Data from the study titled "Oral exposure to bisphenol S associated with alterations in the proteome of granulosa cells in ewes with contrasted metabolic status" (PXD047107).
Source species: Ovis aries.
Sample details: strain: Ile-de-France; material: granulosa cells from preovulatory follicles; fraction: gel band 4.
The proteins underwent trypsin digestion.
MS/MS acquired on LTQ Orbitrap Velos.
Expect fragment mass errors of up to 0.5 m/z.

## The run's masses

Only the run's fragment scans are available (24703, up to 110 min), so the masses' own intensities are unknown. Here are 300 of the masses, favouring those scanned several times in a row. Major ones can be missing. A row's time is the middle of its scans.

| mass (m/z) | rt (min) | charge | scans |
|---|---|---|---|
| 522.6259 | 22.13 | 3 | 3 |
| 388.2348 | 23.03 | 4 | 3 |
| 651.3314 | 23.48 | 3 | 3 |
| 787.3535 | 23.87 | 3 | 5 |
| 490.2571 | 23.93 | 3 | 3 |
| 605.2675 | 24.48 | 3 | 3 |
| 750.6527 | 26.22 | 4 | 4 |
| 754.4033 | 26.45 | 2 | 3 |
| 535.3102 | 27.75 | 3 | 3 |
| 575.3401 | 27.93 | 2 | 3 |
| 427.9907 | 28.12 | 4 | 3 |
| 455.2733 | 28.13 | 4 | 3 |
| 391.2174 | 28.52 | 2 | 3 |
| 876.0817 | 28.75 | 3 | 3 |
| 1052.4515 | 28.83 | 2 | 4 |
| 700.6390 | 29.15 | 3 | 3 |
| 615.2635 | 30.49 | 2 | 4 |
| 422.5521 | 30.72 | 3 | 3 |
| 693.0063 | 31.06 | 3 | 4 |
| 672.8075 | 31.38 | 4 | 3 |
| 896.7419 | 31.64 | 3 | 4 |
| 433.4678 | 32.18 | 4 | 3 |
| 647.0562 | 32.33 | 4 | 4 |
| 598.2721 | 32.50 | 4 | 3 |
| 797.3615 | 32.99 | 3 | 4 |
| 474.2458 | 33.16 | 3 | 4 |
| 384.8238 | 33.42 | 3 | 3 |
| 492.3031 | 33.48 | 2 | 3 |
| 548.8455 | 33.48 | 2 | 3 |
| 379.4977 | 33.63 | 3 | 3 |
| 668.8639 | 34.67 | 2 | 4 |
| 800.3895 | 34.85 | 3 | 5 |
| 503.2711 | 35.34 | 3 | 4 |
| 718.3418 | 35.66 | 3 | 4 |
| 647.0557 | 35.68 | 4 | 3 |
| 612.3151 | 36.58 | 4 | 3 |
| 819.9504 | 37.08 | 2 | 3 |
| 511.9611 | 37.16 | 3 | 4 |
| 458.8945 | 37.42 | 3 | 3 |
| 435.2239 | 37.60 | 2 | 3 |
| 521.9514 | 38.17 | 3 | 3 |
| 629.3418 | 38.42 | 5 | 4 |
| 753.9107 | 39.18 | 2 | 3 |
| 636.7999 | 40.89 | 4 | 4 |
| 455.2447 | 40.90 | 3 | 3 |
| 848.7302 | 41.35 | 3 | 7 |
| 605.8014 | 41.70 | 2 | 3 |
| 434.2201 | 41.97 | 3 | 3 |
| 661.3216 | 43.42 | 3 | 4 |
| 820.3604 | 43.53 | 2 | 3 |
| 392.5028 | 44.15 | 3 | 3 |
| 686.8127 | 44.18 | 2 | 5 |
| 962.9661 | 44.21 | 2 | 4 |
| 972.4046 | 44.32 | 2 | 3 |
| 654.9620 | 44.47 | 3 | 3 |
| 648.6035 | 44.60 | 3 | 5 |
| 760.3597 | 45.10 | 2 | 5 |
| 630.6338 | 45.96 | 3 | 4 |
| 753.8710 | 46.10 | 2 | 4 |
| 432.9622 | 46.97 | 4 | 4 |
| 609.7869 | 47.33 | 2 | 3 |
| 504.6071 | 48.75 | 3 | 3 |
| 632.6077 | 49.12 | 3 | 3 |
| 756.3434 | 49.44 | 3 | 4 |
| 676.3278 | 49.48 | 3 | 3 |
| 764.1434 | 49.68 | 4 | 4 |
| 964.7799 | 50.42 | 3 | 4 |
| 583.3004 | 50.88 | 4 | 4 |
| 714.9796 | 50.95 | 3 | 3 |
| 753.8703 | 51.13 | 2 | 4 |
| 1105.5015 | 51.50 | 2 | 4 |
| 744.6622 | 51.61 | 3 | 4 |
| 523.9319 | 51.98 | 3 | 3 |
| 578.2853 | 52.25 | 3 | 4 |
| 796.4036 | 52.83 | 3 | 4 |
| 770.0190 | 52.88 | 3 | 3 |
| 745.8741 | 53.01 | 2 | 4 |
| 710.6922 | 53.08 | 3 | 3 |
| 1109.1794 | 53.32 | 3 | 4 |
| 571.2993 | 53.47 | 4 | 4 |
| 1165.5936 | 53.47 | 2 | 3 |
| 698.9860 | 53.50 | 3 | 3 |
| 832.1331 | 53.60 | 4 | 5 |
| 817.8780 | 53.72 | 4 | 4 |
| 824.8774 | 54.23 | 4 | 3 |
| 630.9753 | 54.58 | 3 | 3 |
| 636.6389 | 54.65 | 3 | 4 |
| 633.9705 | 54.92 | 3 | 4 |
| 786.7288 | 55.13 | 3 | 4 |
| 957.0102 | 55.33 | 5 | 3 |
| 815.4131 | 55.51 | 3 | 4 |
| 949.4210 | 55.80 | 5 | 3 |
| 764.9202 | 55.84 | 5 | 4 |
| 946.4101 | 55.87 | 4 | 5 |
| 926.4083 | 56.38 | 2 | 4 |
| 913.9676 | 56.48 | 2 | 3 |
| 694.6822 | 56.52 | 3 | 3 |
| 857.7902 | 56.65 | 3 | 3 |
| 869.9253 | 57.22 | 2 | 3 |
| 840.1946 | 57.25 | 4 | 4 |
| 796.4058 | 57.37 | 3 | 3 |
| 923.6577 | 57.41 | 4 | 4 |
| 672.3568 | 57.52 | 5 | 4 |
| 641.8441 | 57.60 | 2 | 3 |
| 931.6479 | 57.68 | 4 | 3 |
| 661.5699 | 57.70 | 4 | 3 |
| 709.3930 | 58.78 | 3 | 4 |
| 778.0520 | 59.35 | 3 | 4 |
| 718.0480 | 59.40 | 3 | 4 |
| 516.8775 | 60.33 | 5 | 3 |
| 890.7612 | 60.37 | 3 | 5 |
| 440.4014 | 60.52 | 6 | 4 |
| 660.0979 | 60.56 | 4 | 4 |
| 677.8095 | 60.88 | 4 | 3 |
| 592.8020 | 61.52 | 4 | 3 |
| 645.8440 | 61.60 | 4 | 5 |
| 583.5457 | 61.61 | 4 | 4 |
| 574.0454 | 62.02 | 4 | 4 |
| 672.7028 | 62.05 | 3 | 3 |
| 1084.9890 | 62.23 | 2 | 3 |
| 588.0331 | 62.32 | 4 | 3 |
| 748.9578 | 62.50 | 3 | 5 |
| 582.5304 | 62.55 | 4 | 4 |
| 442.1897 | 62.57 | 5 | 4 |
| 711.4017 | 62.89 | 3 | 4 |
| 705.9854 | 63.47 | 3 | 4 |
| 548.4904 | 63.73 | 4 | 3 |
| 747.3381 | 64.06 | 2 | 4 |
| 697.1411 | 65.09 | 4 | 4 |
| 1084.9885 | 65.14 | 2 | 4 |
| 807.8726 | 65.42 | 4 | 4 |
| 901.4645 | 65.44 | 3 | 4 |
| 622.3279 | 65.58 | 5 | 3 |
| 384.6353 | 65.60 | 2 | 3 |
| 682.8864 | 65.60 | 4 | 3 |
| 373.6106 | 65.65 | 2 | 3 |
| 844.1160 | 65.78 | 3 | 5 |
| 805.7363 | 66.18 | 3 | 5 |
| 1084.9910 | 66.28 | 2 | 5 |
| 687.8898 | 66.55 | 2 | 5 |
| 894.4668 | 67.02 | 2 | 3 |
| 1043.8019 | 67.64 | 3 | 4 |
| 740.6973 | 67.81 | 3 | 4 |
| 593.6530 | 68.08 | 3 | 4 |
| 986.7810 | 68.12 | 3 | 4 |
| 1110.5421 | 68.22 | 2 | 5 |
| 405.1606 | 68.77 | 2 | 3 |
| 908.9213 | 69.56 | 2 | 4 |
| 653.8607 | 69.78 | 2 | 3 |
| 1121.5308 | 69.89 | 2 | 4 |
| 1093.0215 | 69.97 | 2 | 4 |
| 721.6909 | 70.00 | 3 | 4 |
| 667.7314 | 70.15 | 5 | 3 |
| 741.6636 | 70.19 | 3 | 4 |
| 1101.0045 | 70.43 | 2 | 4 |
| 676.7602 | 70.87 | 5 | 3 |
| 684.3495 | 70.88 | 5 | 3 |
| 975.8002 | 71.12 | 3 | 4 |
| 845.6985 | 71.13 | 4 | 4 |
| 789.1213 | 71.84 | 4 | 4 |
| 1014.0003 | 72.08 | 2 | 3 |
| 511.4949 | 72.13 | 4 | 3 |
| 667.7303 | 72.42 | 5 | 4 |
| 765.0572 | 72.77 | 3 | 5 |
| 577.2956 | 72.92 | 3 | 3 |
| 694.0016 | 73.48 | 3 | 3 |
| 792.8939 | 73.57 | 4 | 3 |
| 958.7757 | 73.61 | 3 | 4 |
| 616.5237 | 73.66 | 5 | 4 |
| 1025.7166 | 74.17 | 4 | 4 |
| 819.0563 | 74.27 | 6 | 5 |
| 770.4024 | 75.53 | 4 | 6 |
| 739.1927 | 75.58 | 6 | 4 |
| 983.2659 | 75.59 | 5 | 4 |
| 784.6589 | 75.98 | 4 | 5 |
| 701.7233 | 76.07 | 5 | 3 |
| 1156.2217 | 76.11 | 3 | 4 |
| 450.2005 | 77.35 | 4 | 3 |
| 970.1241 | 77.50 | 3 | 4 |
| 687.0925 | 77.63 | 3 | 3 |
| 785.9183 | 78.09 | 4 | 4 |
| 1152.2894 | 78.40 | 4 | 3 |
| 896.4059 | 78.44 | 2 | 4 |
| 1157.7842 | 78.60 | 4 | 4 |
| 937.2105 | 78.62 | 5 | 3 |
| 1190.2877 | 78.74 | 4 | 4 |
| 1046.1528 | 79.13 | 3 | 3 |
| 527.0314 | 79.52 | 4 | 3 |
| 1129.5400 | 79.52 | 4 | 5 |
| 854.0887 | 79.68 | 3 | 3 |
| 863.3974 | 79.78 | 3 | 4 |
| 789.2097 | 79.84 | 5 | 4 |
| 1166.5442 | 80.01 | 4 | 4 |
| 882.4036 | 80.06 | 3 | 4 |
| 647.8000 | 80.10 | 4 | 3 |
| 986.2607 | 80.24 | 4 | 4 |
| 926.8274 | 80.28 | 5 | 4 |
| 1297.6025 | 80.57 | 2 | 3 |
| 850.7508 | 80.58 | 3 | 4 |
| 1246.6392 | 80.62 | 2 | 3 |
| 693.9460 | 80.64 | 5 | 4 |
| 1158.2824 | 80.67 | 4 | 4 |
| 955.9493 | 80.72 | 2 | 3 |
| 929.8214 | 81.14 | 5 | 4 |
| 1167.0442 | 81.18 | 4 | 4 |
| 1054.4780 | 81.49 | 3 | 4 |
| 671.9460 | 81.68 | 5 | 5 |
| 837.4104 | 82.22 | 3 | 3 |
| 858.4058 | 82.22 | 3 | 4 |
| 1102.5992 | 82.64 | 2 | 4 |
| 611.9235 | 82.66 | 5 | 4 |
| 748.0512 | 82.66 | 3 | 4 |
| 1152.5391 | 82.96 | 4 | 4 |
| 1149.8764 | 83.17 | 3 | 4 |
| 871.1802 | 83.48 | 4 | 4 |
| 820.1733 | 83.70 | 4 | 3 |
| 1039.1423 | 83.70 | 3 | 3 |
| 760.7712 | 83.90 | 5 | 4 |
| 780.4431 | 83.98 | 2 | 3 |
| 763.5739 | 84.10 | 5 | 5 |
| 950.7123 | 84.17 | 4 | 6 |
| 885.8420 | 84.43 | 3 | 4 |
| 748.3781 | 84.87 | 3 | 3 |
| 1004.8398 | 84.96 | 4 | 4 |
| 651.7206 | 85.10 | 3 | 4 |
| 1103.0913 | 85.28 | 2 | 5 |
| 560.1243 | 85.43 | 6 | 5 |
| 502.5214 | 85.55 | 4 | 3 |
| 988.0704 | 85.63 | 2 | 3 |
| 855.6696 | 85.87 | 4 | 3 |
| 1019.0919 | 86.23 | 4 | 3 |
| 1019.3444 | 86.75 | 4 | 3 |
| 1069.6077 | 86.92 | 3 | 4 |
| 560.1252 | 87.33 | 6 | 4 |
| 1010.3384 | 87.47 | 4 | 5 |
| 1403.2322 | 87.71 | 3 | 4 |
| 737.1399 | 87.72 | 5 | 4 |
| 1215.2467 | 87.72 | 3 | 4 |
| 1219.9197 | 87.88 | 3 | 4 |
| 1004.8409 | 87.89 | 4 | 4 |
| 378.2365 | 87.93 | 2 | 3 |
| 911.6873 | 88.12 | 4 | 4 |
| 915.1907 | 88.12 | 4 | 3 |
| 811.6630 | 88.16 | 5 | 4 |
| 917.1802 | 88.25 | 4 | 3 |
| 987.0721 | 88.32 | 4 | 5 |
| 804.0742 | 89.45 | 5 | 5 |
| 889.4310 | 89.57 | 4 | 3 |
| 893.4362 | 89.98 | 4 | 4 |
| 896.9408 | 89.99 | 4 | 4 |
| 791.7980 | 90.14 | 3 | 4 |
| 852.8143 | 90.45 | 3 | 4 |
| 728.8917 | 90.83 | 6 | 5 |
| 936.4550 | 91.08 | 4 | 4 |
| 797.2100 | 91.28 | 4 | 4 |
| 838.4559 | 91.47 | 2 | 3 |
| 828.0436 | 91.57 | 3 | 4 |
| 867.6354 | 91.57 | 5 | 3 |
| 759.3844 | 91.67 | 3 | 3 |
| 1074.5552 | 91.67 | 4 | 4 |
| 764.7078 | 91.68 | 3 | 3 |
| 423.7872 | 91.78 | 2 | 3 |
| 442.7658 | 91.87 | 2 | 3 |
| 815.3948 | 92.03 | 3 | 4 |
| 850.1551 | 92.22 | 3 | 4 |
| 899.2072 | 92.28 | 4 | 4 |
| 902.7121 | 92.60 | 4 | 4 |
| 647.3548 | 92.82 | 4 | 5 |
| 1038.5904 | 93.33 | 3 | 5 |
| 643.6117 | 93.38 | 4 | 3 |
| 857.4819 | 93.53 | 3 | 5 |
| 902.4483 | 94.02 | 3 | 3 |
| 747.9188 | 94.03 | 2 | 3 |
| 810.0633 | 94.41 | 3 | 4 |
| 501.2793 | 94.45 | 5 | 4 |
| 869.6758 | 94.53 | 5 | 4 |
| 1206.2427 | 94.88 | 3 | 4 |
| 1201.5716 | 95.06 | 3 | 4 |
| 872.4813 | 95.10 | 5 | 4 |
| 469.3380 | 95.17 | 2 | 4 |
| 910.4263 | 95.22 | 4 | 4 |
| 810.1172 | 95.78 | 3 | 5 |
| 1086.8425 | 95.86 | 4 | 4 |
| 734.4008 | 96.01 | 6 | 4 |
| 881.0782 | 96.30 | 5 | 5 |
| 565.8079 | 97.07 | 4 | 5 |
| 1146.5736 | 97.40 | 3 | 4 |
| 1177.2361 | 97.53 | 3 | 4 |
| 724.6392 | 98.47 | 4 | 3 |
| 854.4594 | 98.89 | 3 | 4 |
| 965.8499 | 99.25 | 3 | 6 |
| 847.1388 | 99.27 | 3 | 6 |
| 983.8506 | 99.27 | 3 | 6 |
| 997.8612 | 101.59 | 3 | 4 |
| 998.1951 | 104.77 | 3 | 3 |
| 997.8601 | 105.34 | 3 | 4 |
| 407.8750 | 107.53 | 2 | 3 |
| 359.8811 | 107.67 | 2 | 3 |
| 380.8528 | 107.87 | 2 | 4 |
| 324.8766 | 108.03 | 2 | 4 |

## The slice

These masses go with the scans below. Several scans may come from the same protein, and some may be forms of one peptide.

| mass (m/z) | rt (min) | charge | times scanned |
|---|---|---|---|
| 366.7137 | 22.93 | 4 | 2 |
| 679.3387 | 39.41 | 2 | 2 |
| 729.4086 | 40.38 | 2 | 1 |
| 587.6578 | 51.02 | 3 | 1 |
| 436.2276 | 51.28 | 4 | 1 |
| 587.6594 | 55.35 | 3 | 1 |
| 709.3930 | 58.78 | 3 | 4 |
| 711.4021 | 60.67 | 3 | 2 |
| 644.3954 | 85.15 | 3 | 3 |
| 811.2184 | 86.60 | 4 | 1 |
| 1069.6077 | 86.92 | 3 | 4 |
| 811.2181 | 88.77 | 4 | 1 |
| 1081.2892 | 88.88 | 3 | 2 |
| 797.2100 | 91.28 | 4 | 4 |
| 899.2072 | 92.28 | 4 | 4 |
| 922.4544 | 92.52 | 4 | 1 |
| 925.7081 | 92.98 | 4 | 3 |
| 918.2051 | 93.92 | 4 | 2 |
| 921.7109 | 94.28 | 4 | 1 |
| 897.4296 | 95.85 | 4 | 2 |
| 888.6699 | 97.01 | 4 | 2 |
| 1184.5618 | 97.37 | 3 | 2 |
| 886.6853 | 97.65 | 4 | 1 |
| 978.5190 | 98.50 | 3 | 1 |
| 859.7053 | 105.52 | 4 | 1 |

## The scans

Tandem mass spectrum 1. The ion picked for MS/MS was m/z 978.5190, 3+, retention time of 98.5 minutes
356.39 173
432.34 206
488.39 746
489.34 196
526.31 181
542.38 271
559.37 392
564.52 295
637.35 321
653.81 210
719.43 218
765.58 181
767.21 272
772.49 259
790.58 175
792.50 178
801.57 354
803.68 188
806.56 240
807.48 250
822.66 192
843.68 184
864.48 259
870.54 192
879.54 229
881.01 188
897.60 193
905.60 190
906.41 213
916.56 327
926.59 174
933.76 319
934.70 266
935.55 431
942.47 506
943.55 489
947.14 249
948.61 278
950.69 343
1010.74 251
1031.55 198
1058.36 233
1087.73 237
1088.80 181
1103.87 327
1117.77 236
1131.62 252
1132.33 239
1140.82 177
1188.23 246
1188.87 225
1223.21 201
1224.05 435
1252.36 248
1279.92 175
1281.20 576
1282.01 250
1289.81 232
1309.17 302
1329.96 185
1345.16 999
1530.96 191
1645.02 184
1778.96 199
Proposed peptides:
1) VGAGAPVYMAAVLEYLTAEILELAGNAAR (60%)
Peak labels:
488.39 → y5
559.37 → y6
801.57 → y8
1289.81 → y24(2+)
356.39 → b5
1087.73 → b12
1329.96 → b14
803.68 → b16(2+)
1131.62 → b22(2+)
1188.23 → b23(2+)
1224.05 → b24(2+)
1252.36 → b25(2+)
1309.17 → b26(2+)
1345.16 → b27(2+)
542.38 → y6-17
897.60 → y9-17
1058.36 → b21-18(2+)
1010.74 → b20(2+) or y10-17
489.34 → y5+i
1088.80 → b12+i

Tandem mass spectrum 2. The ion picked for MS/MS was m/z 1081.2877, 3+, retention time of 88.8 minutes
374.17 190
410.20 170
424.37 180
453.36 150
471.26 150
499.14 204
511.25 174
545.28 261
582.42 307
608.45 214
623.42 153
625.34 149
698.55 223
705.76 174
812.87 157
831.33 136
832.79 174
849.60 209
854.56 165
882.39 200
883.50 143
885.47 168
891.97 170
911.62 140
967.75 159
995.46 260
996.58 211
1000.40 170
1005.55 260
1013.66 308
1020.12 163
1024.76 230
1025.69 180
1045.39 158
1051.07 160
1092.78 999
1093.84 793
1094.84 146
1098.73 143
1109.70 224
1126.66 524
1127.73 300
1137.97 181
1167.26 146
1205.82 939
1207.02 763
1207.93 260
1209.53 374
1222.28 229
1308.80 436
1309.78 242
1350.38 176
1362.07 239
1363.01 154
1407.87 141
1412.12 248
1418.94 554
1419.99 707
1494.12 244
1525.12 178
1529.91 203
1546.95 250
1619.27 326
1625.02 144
Proposed peptides:
1) (cam)-NDEELNKLLGKVTIAQGGVLPNIQAVLLPK (15%)
2) NDEELNK(cam)LLGKVTIAQGGVLPNIQAVLLPK (10%)
Peak labels (top candidate):
1092.78 → y10
1205.82 → y11
1362.07 → y13
1418.94 → y14
1546.95 → y15
545.28 → b4
1013.66 → b8
1126.66 → b9
1625.02 → b14
453.36 → y4-17
882.39 → b7-18
1109.70 → b9-17
1093.84 → y10+i
1127.73 → b9+i
1207.02 → y11+i
1363.01 → y13+i

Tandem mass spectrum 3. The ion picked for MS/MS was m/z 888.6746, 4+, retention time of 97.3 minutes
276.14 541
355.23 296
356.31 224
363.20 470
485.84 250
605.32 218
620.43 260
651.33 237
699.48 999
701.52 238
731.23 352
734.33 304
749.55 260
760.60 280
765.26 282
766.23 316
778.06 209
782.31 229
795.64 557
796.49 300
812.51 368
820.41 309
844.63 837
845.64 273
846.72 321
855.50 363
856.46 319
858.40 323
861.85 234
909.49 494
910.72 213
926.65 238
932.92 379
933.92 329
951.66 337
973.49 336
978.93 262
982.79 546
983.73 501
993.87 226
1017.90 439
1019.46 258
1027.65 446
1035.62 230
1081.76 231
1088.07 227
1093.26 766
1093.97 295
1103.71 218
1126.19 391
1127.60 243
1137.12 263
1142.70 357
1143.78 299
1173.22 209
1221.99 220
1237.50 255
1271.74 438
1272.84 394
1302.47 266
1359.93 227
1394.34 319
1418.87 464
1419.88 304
Proposed peptides:
1) FQSSAVM(ox)ALQEASEAYLVGLFEDTNLC(cam)AIHAK, carrying a sodium ion in place of a proton (+21.982 Da) at an undetermined site (90%)
Peak labels:
355.23 → y3
699.48 → y6
812.51 → y7
926.65 → y8
1027.65 → y9
1142.70 → y10
1271.74 → y11
1418.87 → y12
844.63 → y15(2+)
1017.90 → y18(2+)
1126.19 → y20(2+)
1237.50 → y22(2+)
1093.26 → y30(3+)
276.14 → b2
363.20 → b3
620.43 → b6
951.66 → b9
932.92 → b17(2+)
982.79 → y17(2+) or b18(2+)
1143.78 → y10+i
1272.84 → y11+i
1419.88 → y12+i

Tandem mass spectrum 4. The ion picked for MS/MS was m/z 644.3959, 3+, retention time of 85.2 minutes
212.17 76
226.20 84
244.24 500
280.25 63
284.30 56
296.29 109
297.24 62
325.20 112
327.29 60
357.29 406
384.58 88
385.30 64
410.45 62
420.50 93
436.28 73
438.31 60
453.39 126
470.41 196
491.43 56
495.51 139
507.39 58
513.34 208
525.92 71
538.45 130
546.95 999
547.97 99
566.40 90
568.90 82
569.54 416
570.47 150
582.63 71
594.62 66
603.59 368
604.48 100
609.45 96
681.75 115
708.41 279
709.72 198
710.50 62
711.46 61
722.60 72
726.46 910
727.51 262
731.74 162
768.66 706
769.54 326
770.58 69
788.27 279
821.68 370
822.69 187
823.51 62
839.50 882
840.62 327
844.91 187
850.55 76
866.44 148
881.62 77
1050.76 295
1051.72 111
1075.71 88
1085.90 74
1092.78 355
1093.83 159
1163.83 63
Proposed peptides:
1) VTIAQGGVLPNIQAVLLPK (99%)
Peak labels:
244.24 → y2
357.29 → y3
470.41 → y4
569.54 → y5
768.66 → y7
881.62 → y8
1092.78 → y10
546.95 → y10(2+)
603.59 → y11(2+)
681.75 → y13(2+)
866.44 → y17(2+)
385.30 → b4
513.34 → b5
726.46 → b8
839.50 → b9
420.50 → b9(2+)
1050.76 → b11
525.92 → b11(2+)
1163.83 → b12
582.63 → b12(2+)
731.74 → b15(2+)
788.27 → b16(2+)
844.91 → b17(2+)
226.20 → y2-18
453.39 → y4-17
1075.71 → y10-17
296.29 → b3-18
609.45 → b7-18
708.41 → b8-18
722.60 → b15-18(2+)
727.51 → b8+i
769.54 → y7+i
840.62 → b9+i
1051.72 → b11+i
1093.83 → y10+i

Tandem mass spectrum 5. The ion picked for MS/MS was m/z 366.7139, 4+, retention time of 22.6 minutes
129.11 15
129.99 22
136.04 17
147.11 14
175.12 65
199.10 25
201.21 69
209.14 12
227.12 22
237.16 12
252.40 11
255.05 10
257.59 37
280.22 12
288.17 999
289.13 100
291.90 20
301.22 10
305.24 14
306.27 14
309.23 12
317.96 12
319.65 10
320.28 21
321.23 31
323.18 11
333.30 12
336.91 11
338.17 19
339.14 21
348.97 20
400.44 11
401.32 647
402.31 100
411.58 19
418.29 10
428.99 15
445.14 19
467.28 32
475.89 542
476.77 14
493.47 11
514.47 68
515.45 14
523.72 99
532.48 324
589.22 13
Proposed peptides: no reliable match

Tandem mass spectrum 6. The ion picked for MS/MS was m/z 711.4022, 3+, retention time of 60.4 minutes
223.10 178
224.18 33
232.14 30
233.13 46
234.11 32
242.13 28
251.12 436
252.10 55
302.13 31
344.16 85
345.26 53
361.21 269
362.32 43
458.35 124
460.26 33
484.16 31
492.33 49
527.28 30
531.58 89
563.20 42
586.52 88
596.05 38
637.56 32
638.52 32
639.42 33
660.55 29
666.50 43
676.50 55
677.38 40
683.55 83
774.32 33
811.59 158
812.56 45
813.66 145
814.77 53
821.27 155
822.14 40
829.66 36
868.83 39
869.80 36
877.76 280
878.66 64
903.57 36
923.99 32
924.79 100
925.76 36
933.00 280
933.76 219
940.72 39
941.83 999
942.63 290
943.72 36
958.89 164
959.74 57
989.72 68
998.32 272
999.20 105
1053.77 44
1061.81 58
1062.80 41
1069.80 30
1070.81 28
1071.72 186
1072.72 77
Proposed peptides:
1) HLQLAIRNDEELNKLLGR (99%)
Peak labels:
232.14 → y2
458.35 → y4
586.52 → y5
813.66 → y7
942.63 → y8
1071.72 → y9
821.27 → y14(2+)
877.76 → y15(2+)
941.83 → y16(2+)
998.32 → y17(2+)
251.12 → b2
492.33 → b4
676.50 → b6
1061.81 → b9
531.58 → b9(2+)
596.05 → b10(2+)
660.55 → b11(2+)
683.55 → y6-17
361.21 → b3-18
814.77 → y7+i
943.72 → y8+i
1062.80 → b9+i
1072.72 → y9+i

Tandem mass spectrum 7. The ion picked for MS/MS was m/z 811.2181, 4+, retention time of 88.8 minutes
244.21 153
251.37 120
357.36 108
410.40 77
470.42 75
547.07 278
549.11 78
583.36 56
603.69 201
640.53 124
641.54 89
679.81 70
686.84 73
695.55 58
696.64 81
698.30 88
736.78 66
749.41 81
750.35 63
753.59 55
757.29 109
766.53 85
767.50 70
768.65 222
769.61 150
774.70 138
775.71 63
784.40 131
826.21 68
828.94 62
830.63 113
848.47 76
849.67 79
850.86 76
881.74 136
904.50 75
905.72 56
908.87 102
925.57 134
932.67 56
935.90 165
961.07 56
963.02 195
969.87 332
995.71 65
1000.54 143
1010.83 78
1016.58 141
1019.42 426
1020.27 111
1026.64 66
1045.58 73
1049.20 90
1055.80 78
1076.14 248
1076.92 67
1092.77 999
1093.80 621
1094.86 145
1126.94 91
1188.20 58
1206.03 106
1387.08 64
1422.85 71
Proposed peptides: unknown

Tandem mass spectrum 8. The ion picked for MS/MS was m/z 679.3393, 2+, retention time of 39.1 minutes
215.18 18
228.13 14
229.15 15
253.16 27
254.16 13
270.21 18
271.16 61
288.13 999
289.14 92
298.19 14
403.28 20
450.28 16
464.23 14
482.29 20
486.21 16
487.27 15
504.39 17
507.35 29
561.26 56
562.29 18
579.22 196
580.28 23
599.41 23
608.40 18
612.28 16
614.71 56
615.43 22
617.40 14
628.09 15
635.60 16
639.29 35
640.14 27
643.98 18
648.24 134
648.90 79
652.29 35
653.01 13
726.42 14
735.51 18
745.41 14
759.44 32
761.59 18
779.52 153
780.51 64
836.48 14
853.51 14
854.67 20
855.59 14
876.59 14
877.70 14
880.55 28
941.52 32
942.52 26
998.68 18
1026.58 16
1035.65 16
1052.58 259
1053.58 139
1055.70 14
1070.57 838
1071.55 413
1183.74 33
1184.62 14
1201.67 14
Proposed peptides:
1) EIAQDFKTDLR plus a sodium ion in place of a proton (+21.982 Da), site not determined (90%)
Peak labels:
288.13 → y2
403.28 → y3
779.52 → y6
579.22 → b5
854.67 → b7
1070.57 → b9
1183.74 → b10
271.16 → y2-17
615.43 → y5-17
561.26 → b5-18
1052.58 → b9-18
580.28 → b5+i
780.51 → y6+i
855.59 → b7+i
1071.55 → b9+i
1184.62 → b10+i

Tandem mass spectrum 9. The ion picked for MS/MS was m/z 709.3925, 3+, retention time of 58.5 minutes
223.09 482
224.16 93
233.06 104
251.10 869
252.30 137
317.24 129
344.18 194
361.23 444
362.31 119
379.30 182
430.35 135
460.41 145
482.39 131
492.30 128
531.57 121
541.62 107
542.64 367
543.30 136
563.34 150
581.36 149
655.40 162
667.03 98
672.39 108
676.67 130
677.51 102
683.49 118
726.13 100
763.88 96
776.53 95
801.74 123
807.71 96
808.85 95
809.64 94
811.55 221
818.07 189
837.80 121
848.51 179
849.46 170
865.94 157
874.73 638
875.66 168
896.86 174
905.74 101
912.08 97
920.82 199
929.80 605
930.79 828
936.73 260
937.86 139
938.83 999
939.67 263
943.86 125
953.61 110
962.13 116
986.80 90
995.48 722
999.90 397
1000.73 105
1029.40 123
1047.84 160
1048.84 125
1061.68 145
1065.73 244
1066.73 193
Proposed peptides:
1) HLQLAIRNDEELNKLLGK and a sodium ion in place of a proton (+21.982 Da), position not fixed by the fragments (90%)
Peak labels:
317.24 → y3
430.35 → y4
672.39 → y6
936.73 → y8
1065.73 → y9
726.13 → y12(2+)
818.07 → y14(2+)
874.73 → y15(2+)
938.83 → y16(2+)
995.48 → y17(2+)
251.10 → b2
379.30 → b3
492.30 → b4
563.34 → b5
676.67 → b6
1061.68 → b9
531.57 → b9(2+)
905.74 → b15(2+)
962.13 → b16(2+)
361.23 → b3-18
223.09 → a2
929.80 → y16-18(2+) or b8-17
362.31 → b3-18+i
937.86 → y8+i
1066.73 → y9+i

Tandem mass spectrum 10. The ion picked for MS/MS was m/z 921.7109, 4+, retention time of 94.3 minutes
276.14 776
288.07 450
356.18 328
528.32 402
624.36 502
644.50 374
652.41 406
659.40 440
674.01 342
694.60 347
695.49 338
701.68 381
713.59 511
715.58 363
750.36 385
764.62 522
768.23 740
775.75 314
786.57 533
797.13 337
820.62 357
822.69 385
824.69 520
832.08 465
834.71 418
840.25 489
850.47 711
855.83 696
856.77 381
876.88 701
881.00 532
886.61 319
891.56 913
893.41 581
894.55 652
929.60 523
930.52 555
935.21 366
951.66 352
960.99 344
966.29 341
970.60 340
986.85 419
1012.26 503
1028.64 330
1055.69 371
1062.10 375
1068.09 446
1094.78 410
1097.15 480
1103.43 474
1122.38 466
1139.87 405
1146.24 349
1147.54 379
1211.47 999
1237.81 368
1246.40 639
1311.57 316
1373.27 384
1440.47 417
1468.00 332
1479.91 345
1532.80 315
Proposed peptides:
1) FQSSAVMALQEASEAYLVGLFE(me)DTNLC(cam)AIHAKR (20%)
2) FQSSAVMALQEASEAYLVGLFED(me)TNLC(cam)AIHAKR (15%)
Peak labels (top candidate):
624.36 → y5
929.60 → y16(2+)
1103.43 → y19(2+)
1211.47 → y21(2+)
1311.57 → y23(2+)
1532.80 → y27(2+)
276.14 → b2
1122.38 → b21(2+)

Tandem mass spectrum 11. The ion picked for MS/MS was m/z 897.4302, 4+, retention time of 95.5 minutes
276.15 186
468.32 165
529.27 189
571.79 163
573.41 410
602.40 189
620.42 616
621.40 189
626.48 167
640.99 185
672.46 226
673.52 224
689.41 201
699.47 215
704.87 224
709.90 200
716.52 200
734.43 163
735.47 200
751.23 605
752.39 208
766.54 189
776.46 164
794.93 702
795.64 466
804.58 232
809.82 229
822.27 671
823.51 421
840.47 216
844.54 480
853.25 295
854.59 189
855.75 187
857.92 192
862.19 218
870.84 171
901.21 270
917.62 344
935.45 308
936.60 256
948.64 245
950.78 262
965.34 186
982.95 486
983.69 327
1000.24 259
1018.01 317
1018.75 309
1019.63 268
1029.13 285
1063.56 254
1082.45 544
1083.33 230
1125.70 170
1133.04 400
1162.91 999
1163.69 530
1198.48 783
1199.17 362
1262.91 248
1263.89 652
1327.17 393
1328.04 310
Proposed peptides:
1) FQSSAVMALQEAC(cam)EAYLVGLFEDTNLC(cam)AIHAK (99%)
Peak labels:
468.32 → y4
699.47 → y6
571.79 → y10(2+)
709.90 → y12(2+)
766.54 → y13(2+)
794.93 → y14(2+)
844.54 → y15(2+)
901.21 → y16(2+)
982.95 → y17(2+)
1018.01 → y18(2+)
1082.45 → y19(2+)
1162.91 → y20(2+)
1198.48 → y21(2+)
1262.91 → y22(2+)
276.15 → b2
620.42 → b6
751.23 → b7
822.27 → b8
935.45 → b9
1063.56 → b10
950.78 → b17(2+)
1000.24 → b18(2+)
602.40 → b6-18
621.40 → b6+i
752.39 → b7+i

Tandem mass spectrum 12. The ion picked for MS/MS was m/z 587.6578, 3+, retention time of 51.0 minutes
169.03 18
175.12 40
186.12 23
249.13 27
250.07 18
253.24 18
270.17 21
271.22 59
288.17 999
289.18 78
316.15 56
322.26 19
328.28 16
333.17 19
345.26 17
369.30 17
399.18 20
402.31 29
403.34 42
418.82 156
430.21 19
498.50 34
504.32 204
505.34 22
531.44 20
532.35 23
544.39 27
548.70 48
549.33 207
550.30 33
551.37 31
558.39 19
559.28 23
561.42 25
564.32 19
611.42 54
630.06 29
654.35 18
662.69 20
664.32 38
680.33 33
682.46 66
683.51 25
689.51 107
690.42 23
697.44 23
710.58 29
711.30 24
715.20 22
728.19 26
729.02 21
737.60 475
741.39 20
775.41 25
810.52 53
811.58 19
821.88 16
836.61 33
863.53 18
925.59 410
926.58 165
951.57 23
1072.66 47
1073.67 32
Proposed peptides:
1) LVREIAQDFK(cam)TDLR (70%)
Peak labels:
175.12 → y1
288.17 → y2
403.34 → y3
504.32 → y4
689.51 → y5
836.61 → y6
418.82 → y6(2+)
951.57 → y7
369.30 → b3
498.50 → b4
611.42 → b5
682.46 → b6
810.52 → b7
925.59 → b8
1072.66 → b9
737.60 → b12(2+)
271.22 → y2-17
505.34 → y4+i
683.51 → b6+i
690.42 → y5+i
811.58 → b7+i
926.58 → b8+i
1073.67 → b9+i

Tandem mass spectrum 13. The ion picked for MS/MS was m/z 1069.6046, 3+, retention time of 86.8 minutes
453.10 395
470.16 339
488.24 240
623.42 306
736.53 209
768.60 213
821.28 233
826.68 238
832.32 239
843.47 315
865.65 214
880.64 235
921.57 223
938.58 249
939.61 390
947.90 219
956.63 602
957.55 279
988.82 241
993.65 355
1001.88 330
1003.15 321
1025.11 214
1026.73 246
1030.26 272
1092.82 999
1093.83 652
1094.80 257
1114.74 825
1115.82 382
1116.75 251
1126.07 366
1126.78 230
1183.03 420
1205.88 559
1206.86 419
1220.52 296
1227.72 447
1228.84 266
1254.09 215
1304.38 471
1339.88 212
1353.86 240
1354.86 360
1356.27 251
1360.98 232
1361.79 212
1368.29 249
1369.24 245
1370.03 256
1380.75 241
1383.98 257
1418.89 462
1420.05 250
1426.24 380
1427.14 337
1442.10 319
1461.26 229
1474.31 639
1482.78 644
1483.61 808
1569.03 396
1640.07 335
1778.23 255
Proposed peptides: unidentified

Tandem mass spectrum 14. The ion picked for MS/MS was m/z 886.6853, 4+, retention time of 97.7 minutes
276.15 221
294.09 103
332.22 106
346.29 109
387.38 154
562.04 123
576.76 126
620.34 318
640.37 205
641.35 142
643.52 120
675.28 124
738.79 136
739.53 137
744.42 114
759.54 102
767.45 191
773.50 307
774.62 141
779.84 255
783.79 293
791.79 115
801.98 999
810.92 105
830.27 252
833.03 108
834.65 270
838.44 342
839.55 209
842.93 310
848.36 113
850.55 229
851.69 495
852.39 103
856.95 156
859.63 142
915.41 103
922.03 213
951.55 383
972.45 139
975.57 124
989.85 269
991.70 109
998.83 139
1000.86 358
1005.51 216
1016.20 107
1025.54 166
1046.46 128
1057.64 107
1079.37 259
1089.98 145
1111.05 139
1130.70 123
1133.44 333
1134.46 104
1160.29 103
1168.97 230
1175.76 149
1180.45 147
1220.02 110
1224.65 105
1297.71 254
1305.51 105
Proposed peptides:
1) FQSSAVM(ox)ALQEASEAYLVGLFE(me)DTNLC(cam)AIHAK (20%)
2) FQSSAVM(ox)ALQEASEAYLVGLFED(me)TNLC(cam)AIHAK (15%)
Peak labels (top candidate):
643.52 → y11(2+)
773.50 → y13(2+)
801.98 → y14(2+)
851.69 → y15(2+)
989.85 → y17(2+)
1133.44 → y20(2+)
1168.97 → y21(2+)
276.15 → b2
620.34 → b6
767.45 → b7
838.44 → b8
951.55 → b9
922.03 → b17(2+)
839.55 → b8+i

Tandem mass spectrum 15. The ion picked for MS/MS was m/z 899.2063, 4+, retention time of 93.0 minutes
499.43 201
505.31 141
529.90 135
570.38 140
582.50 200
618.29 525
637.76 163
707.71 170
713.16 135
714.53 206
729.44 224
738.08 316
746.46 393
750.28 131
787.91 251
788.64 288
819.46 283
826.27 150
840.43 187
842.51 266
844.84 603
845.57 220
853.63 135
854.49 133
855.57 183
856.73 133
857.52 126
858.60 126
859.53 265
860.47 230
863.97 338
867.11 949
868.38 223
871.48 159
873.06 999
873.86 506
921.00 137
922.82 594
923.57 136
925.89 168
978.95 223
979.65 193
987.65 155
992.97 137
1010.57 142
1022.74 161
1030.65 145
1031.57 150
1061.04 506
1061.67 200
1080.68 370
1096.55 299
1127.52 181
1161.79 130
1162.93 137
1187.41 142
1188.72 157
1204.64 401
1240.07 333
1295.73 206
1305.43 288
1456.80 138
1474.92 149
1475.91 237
Proposed peptides:
1) FQSAAIGALQEASEAYLVGLFEDTNLC(cam)AIHAKR (99%)
Peak labels:
855.57 → y7
714.53 → y12(2+)
787.91 → y13(2+)
844.84 → y14(2+)
873.06 → y15(2+)
922.82 → y16(2+)
978.95 → y17(2+)
1061.04 → y18(2+)
707.71 → y18(3+)
1096.55 → y19(2+)
1240.07 → y22(2+)
505.31 → b5
618.29 → b6
746.46 → b8
859.53 → b9
987.65 → b10
1474.92 → b15
738.08 → b15(2+)
819.46 → b16(2+)
925.89 → b18(2+)
1010.57 → b20(2+)
729.44 → b8-17
842.51 → b9-17
1456.80 → b15-18
867.11 → b17-18(2+)

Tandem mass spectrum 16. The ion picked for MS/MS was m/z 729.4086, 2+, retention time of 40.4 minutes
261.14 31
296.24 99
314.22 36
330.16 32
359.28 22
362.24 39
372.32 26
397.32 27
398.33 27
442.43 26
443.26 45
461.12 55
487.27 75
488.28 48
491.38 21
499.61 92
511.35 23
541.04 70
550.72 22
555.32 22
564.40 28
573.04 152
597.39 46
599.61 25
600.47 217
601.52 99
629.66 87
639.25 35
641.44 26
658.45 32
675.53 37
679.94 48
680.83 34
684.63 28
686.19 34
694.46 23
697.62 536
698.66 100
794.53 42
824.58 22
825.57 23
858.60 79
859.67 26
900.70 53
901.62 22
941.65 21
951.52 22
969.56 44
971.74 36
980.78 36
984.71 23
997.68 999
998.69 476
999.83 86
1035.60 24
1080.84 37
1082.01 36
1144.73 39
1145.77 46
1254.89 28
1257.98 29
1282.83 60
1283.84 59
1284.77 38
Proposed peptides:
1) VTIM(ox)PK(cam)DIQLAR (50%)
2) VTIM(ox)PKD(cam)IQLAR (25%)
Peak labels (top candidate):
359.28 → y3
487.27 → y4
600.47 → y5
900.70 → y7
997.68 → y8
499.61 → y8(2+)
1144.73 → y9
573.04 → y9(2+)
629.66 → y10(2+)
314.22 → b3
858.60 → b7
971.74 → b8
296.24 → b3-18
443.26 → b4-18
601.52 → y5+i
859.67 → b7+i
901.62 → y7+i
998.69 → y8+i

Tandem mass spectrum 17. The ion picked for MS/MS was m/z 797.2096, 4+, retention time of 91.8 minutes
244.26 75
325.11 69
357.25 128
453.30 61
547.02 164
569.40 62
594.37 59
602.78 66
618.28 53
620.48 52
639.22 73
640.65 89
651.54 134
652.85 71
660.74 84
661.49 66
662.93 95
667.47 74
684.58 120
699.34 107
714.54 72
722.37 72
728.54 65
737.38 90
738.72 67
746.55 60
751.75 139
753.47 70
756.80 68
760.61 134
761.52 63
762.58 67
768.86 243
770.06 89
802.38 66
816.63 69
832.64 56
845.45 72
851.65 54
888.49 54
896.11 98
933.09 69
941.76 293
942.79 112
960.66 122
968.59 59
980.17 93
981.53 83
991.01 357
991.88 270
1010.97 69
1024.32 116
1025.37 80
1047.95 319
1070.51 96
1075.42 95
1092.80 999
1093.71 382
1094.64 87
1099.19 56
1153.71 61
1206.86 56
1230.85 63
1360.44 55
Proposed peptides:
1) N(deam)DEELNKLLGKVTIAQGGVLPNIQAVLLPK (50%)
2) NDEELN(deam)KLLGKVTIAQGGVLPNIQAVLLPK (35%)
Peak labels (top candidate):
244.26 → y2
357.25 → y3
569.40 → y5
640.65 → y6
1092.80 → y10
547.02 → y10(2+)
1070.51 → b9
728.54 → b13(2+)
941.76 → b18(2+)
991.01 → b19(2+)
1047.95 → b20(2+)
699.34 → b6-17
1093.71 → y10+i

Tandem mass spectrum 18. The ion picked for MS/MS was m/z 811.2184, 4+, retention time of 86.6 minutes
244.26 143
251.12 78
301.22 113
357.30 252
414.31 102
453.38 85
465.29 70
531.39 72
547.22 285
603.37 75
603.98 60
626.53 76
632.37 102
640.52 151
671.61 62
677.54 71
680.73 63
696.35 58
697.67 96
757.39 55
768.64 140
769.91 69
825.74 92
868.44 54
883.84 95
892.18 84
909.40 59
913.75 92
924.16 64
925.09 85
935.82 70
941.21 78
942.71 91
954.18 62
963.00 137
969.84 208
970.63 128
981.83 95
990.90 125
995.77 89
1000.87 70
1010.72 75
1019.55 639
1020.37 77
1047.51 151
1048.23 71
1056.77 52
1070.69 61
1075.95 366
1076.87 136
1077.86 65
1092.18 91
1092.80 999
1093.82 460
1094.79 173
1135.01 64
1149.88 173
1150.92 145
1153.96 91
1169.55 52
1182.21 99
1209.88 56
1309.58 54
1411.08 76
Proposed peptides:
1) NDEELNKLLGK(cam)VTIAQGGVLPNIQAVLLPK (10%)
2) NDEELNK(cam)LLGKVTIAQGGVLPNIQAVLLPK (10%)
3) (cam)-NDEELNKLLGKVTIAQGGVLPNIQAVLLPK (5%)
Peak labels (top candidate):
244.26 → y2
357.30 → y3
640.52 → y6
768.64 → y7
995.77 → y9
1092.80 → y10
301.22 → b5(2+)
941.21 → b17(2+)
969.84 → b18(2+)
1019.55 → b19(2+)
1075.95 → b20(2+)
825.74 → b23(3+)
892.18 → b25(3+)
925.09 → b26(3+)
963.00 → b27(3+)
453.38 → y4-17
1093.82 → y10+i

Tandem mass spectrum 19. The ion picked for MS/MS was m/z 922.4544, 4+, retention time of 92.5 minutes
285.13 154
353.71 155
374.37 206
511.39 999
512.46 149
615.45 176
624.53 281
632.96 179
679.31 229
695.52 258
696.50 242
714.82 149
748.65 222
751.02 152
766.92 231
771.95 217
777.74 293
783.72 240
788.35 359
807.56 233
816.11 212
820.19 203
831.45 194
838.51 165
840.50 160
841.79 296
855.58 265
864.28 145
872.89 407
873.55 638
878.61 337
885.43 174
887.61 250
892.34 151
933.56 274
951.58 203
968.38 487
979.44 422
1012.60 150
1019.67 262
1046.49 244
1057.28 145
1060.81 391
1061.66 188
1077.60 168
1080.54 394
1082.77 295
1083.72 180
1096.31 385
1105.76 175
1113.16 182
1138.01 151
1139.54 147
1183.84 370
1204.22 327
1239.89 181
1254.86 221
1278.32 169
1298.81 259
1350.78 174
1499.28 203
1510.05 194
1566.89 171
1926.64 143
Proposed peptides:
1) FQSSAVM(ox)ALQEASEAYLVGLFEDTNLC(cam)AIHAKR as its M+1 isotope (65%)
2) FQSSAVM(ox)ALQEASEAYLVGLFEDTN(deam)LC(cam)AIHAKR (20%)
Peak labels (top candidate):
374.37 → y3
511.39 → y4
624.53 → y5
695.52 → y6
855.58 → y7
1082.77 → y9
1183.84 → y10
1298.81 → y11
788.35 → y13(2+)
615.45 → y16(3+)
979.44 → y17(2+)
1060.81 → y18(2+)
1096.31 → y19(2+)
1204.22 → y21(2+)
1239.89 → y22(2+)
1138.01 → y31(3+)
838.51 → b8
951.58 → b9
748.65 → b14(2+)
1566.89 → b15
933.56 → b9-18
1350.78 → b25-18(2+)
512.46 → y4+i
1083.72 → y9+i

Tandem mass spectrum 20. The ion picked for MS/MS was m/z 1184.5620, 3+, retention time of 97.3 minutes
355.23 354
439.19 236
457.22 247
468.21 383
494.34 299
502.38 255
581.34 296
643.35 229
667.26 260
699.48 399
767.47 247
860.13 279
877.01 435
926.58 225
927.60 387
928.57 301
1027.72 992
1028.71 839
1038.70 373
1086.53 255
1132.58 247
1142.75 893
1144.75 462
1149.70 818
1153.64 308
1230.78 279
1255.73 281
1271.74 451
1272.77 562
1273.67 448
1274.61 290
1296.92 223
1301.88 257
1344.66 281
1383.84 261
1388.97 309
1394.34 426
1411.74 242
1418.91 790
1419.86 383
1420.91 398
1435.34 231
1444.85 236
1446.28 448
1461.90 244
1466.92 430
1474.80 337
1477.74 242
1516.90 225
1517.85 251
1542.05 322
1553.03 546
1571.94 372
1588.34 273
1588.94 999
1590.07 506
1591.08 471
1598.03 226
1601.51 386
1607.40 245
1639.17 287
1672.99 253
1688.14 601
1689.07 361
Same neutral mass as scan 3, at another charge and at about the same time. Recurring here: that scan's y3, y6, y8, y9, y10, y11 and y12.
Proposed peptides:
1) FQSSAVM(ox)ALQEASEAYLVGLFEDTNLC(cam)AIHAK + a sodium ion in place of a proton (+21.982 Da) (site open) (90%)
Peak labels:
355.23 → y3
699.48 → y6
926.58 → y8
1027.72 → y9
1142.75 → y10
1271.74 → y11
1418.91 → y12
1588.94 → y14
1688.14 → y15
1466.92 → y26(2+)
1639.17 → y30(2+)
767.47 → b7
1230.78 → b11
1517.85 → b14
1419.86 → y12+i
1590.07 → y14+i
1689.07 → y15+i

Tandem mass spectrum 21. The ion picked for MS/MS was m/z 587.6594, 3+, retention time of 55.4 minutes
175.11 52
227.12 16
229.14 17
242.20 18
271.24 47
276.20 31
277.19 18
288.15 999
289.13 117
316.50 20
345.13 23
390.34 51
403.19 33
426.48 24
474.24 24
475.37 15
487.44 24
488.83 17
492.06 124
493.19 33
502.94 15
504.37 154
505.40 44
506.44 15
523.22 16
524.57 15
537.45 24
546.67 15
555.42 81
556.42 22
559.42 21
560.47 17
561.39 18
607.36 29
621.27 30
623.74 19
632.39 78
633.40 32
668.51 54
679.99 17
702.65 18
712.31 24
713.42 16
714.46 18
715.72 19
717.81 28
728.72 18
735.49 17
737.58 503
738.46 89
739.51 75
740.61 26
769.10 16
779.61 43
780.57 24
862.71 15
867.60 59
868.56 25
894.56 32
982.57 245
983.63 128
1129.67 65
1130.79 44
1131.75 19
Compared with scan 8, the neutral mass is about 403.29 Da heavier. Shared peaks include scan 8's y2 and y6. Shifted by that mass: scan 8's b5 to 982.57 (b8 here).
Proposed peptides:
1) (cam)-LVREIAQDFKTDLR (70%)
Peak labels:
175.11 → y1
288.15 → y2
504.37 → y4
632.39 → y5
779.61 → y6
390.34 → y6(2+)
894.56 → y7
426.48 → b3
555.42 → b4
739.51 → b6
867.60 → b7
982.57 → b8
1129.67 → b9
737.58 → b12(2+)
271.24 → y2-17
537.45 → b4-18
492.06 → b8(2+) or b12(3+)
505.40 → y4+i
633.40 → y5+i
740.61 → b6+i
780.57 → y6+i
868.56 → b7+i
983.63 → b8+i
1130.79 → b9+i

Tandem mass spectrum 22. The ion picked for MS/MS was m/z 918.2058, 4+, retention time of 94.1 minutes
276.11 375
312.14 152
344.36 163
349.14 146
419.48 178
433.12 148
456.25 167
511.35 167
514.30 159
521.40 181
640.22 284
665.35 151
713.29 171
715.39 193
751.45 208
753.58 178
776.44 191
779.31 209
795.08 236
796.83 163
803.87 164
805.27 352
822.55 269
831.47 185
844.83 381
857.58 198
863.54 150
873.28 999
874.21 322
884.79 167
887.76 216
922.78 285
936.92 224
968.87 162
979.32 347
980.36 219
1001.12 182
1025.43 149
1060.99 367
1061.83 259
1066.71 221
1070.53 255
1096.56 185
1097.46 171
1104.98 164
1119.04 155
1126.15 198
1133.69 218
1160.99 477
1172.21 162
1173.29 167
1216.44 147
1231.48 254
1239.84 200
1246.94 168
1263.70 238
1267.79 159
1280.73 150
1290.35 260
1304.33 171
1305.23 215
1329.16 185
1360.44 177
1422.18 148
Proposed peptides:
1) FQSSAVMALQEASEAYLVGLFEDTNLC(cam)AIHAKR (99%)
Peak labels:
511.35 → y4
844.83 → y14(2+)
873.28 → y15(2+)
922.78 → y16(2+)
979.32 → y17(2+)
1060.99 → y18(2+)
1096.56 → y19(2+)
1160.99 → y20(2+)
1239.84 → y22(2+)
1304.33 → y23(2+)
276.11 → b2
521.40 → b5
751.45 → b7
822.55 → b8
1263.70 → b12
857.58 → b16(2+)
1280.73 → y11-18

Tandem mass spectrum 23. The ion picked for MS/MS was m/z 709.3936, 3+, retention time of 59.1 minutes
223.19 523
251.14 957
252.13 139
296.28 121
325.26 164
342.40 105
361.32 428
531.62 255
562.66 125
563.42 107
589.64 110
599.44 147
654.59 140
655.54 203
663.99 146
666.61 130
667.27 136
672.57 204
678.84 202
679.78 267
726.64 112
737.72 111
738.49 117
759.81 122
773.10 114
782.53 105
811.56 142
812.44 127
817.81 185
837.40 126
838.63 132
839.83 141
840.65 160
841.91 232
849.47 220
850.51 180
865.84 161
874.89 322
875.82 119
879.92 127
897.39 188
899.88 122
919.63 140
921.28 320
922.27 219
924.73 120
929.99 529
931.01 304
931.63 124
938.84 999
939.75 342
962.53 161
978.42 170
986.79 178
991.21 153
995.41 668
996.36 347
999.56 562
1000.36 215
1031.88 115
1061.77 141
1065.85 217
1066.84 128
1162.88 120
Proposed peptides:
1) HLQLAIRNDEELNKLLGK with a sodium ion in place of a proton (+21.982 Da) (unlocalised) (40%)
Peak labels:
672.57 → y6
1065.85 → y9
782.53 → y13(2+)
874.89 → y15(2+)
938.84 → y16(2+)
995.41 → y17(2+)
663.99 → y17(3+)
251.14 → b2
1061.77 → b9
531.62 → b9(2+)
654.59 → y6-18
655.54 → y6-17
919.63 → y8-17
361.32 → b3-18
223.19 → a2
1066.84 → y9+i

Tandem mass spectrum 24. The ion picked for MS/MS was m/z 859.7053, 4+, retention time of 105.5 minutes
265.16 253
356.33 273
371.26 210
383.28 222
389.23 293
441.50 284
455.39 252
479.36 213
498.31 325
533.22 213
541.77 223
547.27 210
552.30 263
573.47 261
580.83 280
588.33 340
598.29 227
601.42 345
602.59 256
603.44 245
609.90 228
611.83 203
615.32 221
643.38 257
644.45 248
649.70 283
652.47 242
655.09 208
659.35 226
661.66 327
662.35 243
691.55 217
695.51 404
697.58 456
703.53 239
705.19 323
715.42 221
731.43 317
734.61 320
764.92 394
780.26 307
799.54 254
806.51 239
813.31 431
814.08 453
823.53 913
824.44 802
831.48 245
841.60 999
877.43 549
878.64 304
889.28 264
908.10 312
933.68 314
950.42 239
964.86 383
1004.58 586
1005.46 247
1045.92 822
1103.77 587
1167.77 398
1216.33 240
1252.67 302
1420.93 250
Proposed peptides:
1) VGAGAPVYM(ox)AAVLEYLTAEILELAGNAARDNKK as its M+1 isotope (40%)
2) VGAGAPVYM(ox)AAVLEYLTAEILELAGN(deam)AARDNKK (15%)
Peak labels (top candidate):
389.23 → y3
731.43 → y6
1045.92 → y19(2+)
1216.33 → y22(2+)
356.33 → b5
552.30 → b7
715.42 → b8
933.68 → b10
1004.58 → b11
1103.77 → b12
643.38 → y18(3+) or y5-17
697.58 → y19(3+) or b8-18
1005.46 → b11+i

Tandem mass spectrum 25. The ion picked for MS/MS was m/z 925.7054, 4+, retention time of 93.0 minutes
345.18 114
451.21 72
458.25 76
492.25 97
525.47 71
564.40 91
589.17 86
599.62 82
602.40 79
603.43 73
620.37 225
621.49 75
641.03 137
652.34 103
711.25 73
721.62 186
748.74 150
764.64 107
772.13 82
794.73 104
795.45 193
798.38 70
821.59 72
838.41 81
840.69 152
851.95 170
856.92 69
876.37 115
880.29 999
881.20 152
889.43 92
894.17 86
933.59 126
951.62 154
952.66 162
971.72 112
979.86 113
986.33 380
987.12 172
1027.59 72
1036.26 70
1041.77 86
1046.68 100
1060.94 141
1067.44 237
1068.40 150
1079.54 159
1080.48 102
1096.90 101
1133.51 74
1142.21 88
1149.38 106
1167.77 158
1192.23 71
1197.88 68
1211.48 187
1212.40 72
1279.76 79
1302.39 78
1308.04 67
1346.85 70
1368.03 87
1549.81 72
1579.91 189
Proposed peptides:
1) FQSSAVM(ox)ALQEASEAYLVGLFEDTNLC(pam)AIHAKR (55%)
Peak labels:
1197.88 → y10
599.62 → y10(2+)
721.62 → y12(2+)
880.29 → y15(2+)
986.33 → y17(2+)
1067.44 → y18(2+)
1167.77 → y20(2+)
1211.48 → y21(2+)
1027.59 → y27(3+)
1060.94 → y28(3+)
620.37 → b6
838.41 → b8
951.62 → b9
1079.54 → b10
1279.76 → b12
971.72 → b18(2+)
345.18 → b3-18
602.40 → b6-18
933.59 → b9-18
1549.81 → b15-17
621.49 → b6+i
1080.48 → b10+i

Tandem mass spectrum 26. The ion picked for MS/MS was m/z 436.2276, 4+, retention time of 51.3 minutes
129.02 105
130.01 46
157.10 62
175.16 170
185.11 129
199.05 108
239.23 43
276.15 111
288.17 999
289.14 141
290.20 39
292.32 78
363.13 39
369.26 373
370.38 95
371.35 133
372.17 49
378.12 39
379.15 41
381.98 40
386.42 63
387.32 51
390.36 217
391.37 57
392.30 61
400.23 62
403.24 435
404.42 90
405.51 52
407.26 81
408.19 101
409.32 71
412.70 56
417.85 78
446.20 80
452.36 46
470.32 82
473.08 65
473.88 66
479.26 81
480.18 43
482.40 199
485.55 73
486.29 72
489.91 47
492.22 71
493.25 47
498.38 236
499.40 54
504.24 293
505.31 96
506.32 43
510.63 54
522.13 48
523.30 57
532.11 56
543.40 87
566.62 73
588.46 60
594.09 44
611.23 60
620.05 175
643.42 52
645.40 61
Proposed peptides:
1) LVREIAQDFKTDLR with a calcium ion in place of two protons (+37.947 Da) (unlocalised) (90%)
Peak labels:
175.16 → y1
288.17 → y2
403.24 → y3
504.24 → y4
390.36 → y6(2+)
369.26 → b3
498.38 → b4
482.40 → b8(2+)
620.05 → b10(2+)
157.10 → y1-18
486.29 → y4-18
470.32 → a4
185.11 → b3(2+) or a2
370.38 → b3+i
404.42 → y3+i
499.40 → b4+i
505.31 → y4+i

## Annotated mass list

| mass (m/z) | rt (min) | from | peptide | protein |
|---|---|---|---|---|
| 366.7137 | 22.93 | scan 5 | unknown | - |
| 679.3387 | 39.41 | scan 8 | EIAQDFKTDLR + a sodium ion in place of a proton (+21.982 Da) (site open) | Histone H2A (A0A836D6V4) |
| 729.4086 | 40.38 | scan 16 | VTIM(ox)PK(cam)DIQLAR (uncertain) | Histone H2A (A0A836D6V4), if the peptide is right |
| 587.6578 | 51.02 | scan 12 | LVREIAQDFK(cam)TDLR (uncertain) | Histone H2A (A0A836D6V4), if the peptide is right |
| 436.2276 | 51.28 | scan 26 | LVREIAQDFKTDLR with a calcium ion in place of two protons (+37.947 Da) (unlocalised) | Histone H2A (A0A836D6V4) |
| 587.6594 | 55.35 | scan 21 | (cam)-LVREIAQDFKTDLR (uncertain) | Histone H2A (A0A836D6V4), if the peptide is right |
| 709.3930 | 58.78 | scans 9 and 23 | HLQLAIRNDEELNKLLGK with a sodium ion in place of a proton (+21.982 Da); the site is not settled | Histone H2A (A0A836D6V4) |
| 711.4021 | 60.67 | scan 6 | HLQLAIRNDEELNKLLGR | a variant or close relative of Histone H2A (A0A836D6V4) |
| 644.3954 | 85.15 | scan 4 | VTIAQGGVLPNIQAVLLPK | Histone H2A (A0A836D6V4) |
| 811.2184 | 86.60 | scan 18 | NDEELNKLLGK(cam)VTIAQGGVLPNIQAVLLPK (only a guess) | Histone H2A (A0A836D6V4), if the peptide is right |
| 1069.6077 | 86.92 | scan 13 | unknown | - |
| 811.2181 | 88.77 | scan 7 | unknown | - |
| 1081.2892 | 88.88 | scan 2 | (cam)-NDEELNKLLGKVTIAQGGVLPNIQAVLLPK (only a guess) | Histone H2A (A0A836D6V4), if the peptide is right |
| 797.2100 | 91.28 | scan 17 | N(deam)DEELNKLLGKVTIAQGGVLPNIQAVLLPK (site uncertain) | Histone H2A (A0A836D6V4) |
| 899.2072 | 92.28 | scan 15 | FQSAAIGALQEASEAYLVGLFEDTNLC(cam)AIHAKR | a variant or close relative of Histone H2A (A0A836D6V4) |
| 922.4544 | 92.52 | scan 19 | FQSSAVM(ox)ALQEASEAYLVGLFEDTNLC(cam)AIHAKR as its M+1 isotope (uncertain) | Histone H2A (A0A836D6V4) |
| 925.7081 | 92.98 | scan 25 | FQSSAVM(ox)ALQEASEAYLVGLFEDTNLC(pam)AIHAKR (uncertain) | Histone H2A (A0A836D6V4), if the peptide is right |
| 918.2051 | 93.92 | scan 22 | FQSSAVMALQEASEAYLVGLFEDTNLC(cam)AIHAKR | Histone H2A (A0A836D6V4) |
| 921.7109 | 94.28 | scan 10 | FQSSAVMALQEASEAYLVGLFE(me)DTNLC(cam)AIHAKR (only a guess) | Histone H2A (A0A836D6V4), if the peptide is right |
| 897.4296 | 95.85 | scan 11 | FQSSAVMALQEAC(cam)EAYLVGLFEDTNLC(cam)AIHAK | a variant or close relative of Histone H2A (A0A836D6V4) |
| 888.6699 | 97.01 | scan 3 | FQSSAVM(ox)ALQEASEAYLVGLFEDTNLC(cam)AIHAK and a sodium ion in place of a proton (+21.982 Da), position not fixed by the fragments | Histone H2A (A0A836D6V4) |
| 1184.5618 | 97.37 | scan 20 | FQSSAVM(ox)ALQEASEAYLVGLFEDTNLC(cam)AIHAK + a sodium ion in place of a proton (+21.982 Da) (site open) | Histone H2A (A0A836D6V4) |
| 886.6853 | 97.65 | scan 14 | FQSSAVM(ox)ALQEASEAYLVGLFE(me)DTNLC(cam)AIHAK (only a guess) | Histone H2A (A0A836D6V4), if the peptide is right |
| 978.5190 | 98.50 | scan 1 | VGAGAPVYMAAVLEYLTAEILELAGNAAR (uncertain) | Histone H2A (A0A836D6V4), if the peptide is right |
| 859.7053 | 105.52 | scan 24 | VGAGAPVYM(ox)AAVLEYLTAEILELAGNAARDNKK as its M+1 isotope (only a guess) | Histone H2A (A0A836D6V4), if the peptide is right |

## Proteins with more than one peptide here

- Scans 3, 4, 6, 8, 9, 11, 15, 17, 19, 20, 22 and 26: 10 peptides of Histone H2A (JEQ12_000787, A0A836D6V4) or of its close relatives. Scans 1, 2, 10, 12, 14, 16, 18, 21, 23, 24 and 25 may belong here too.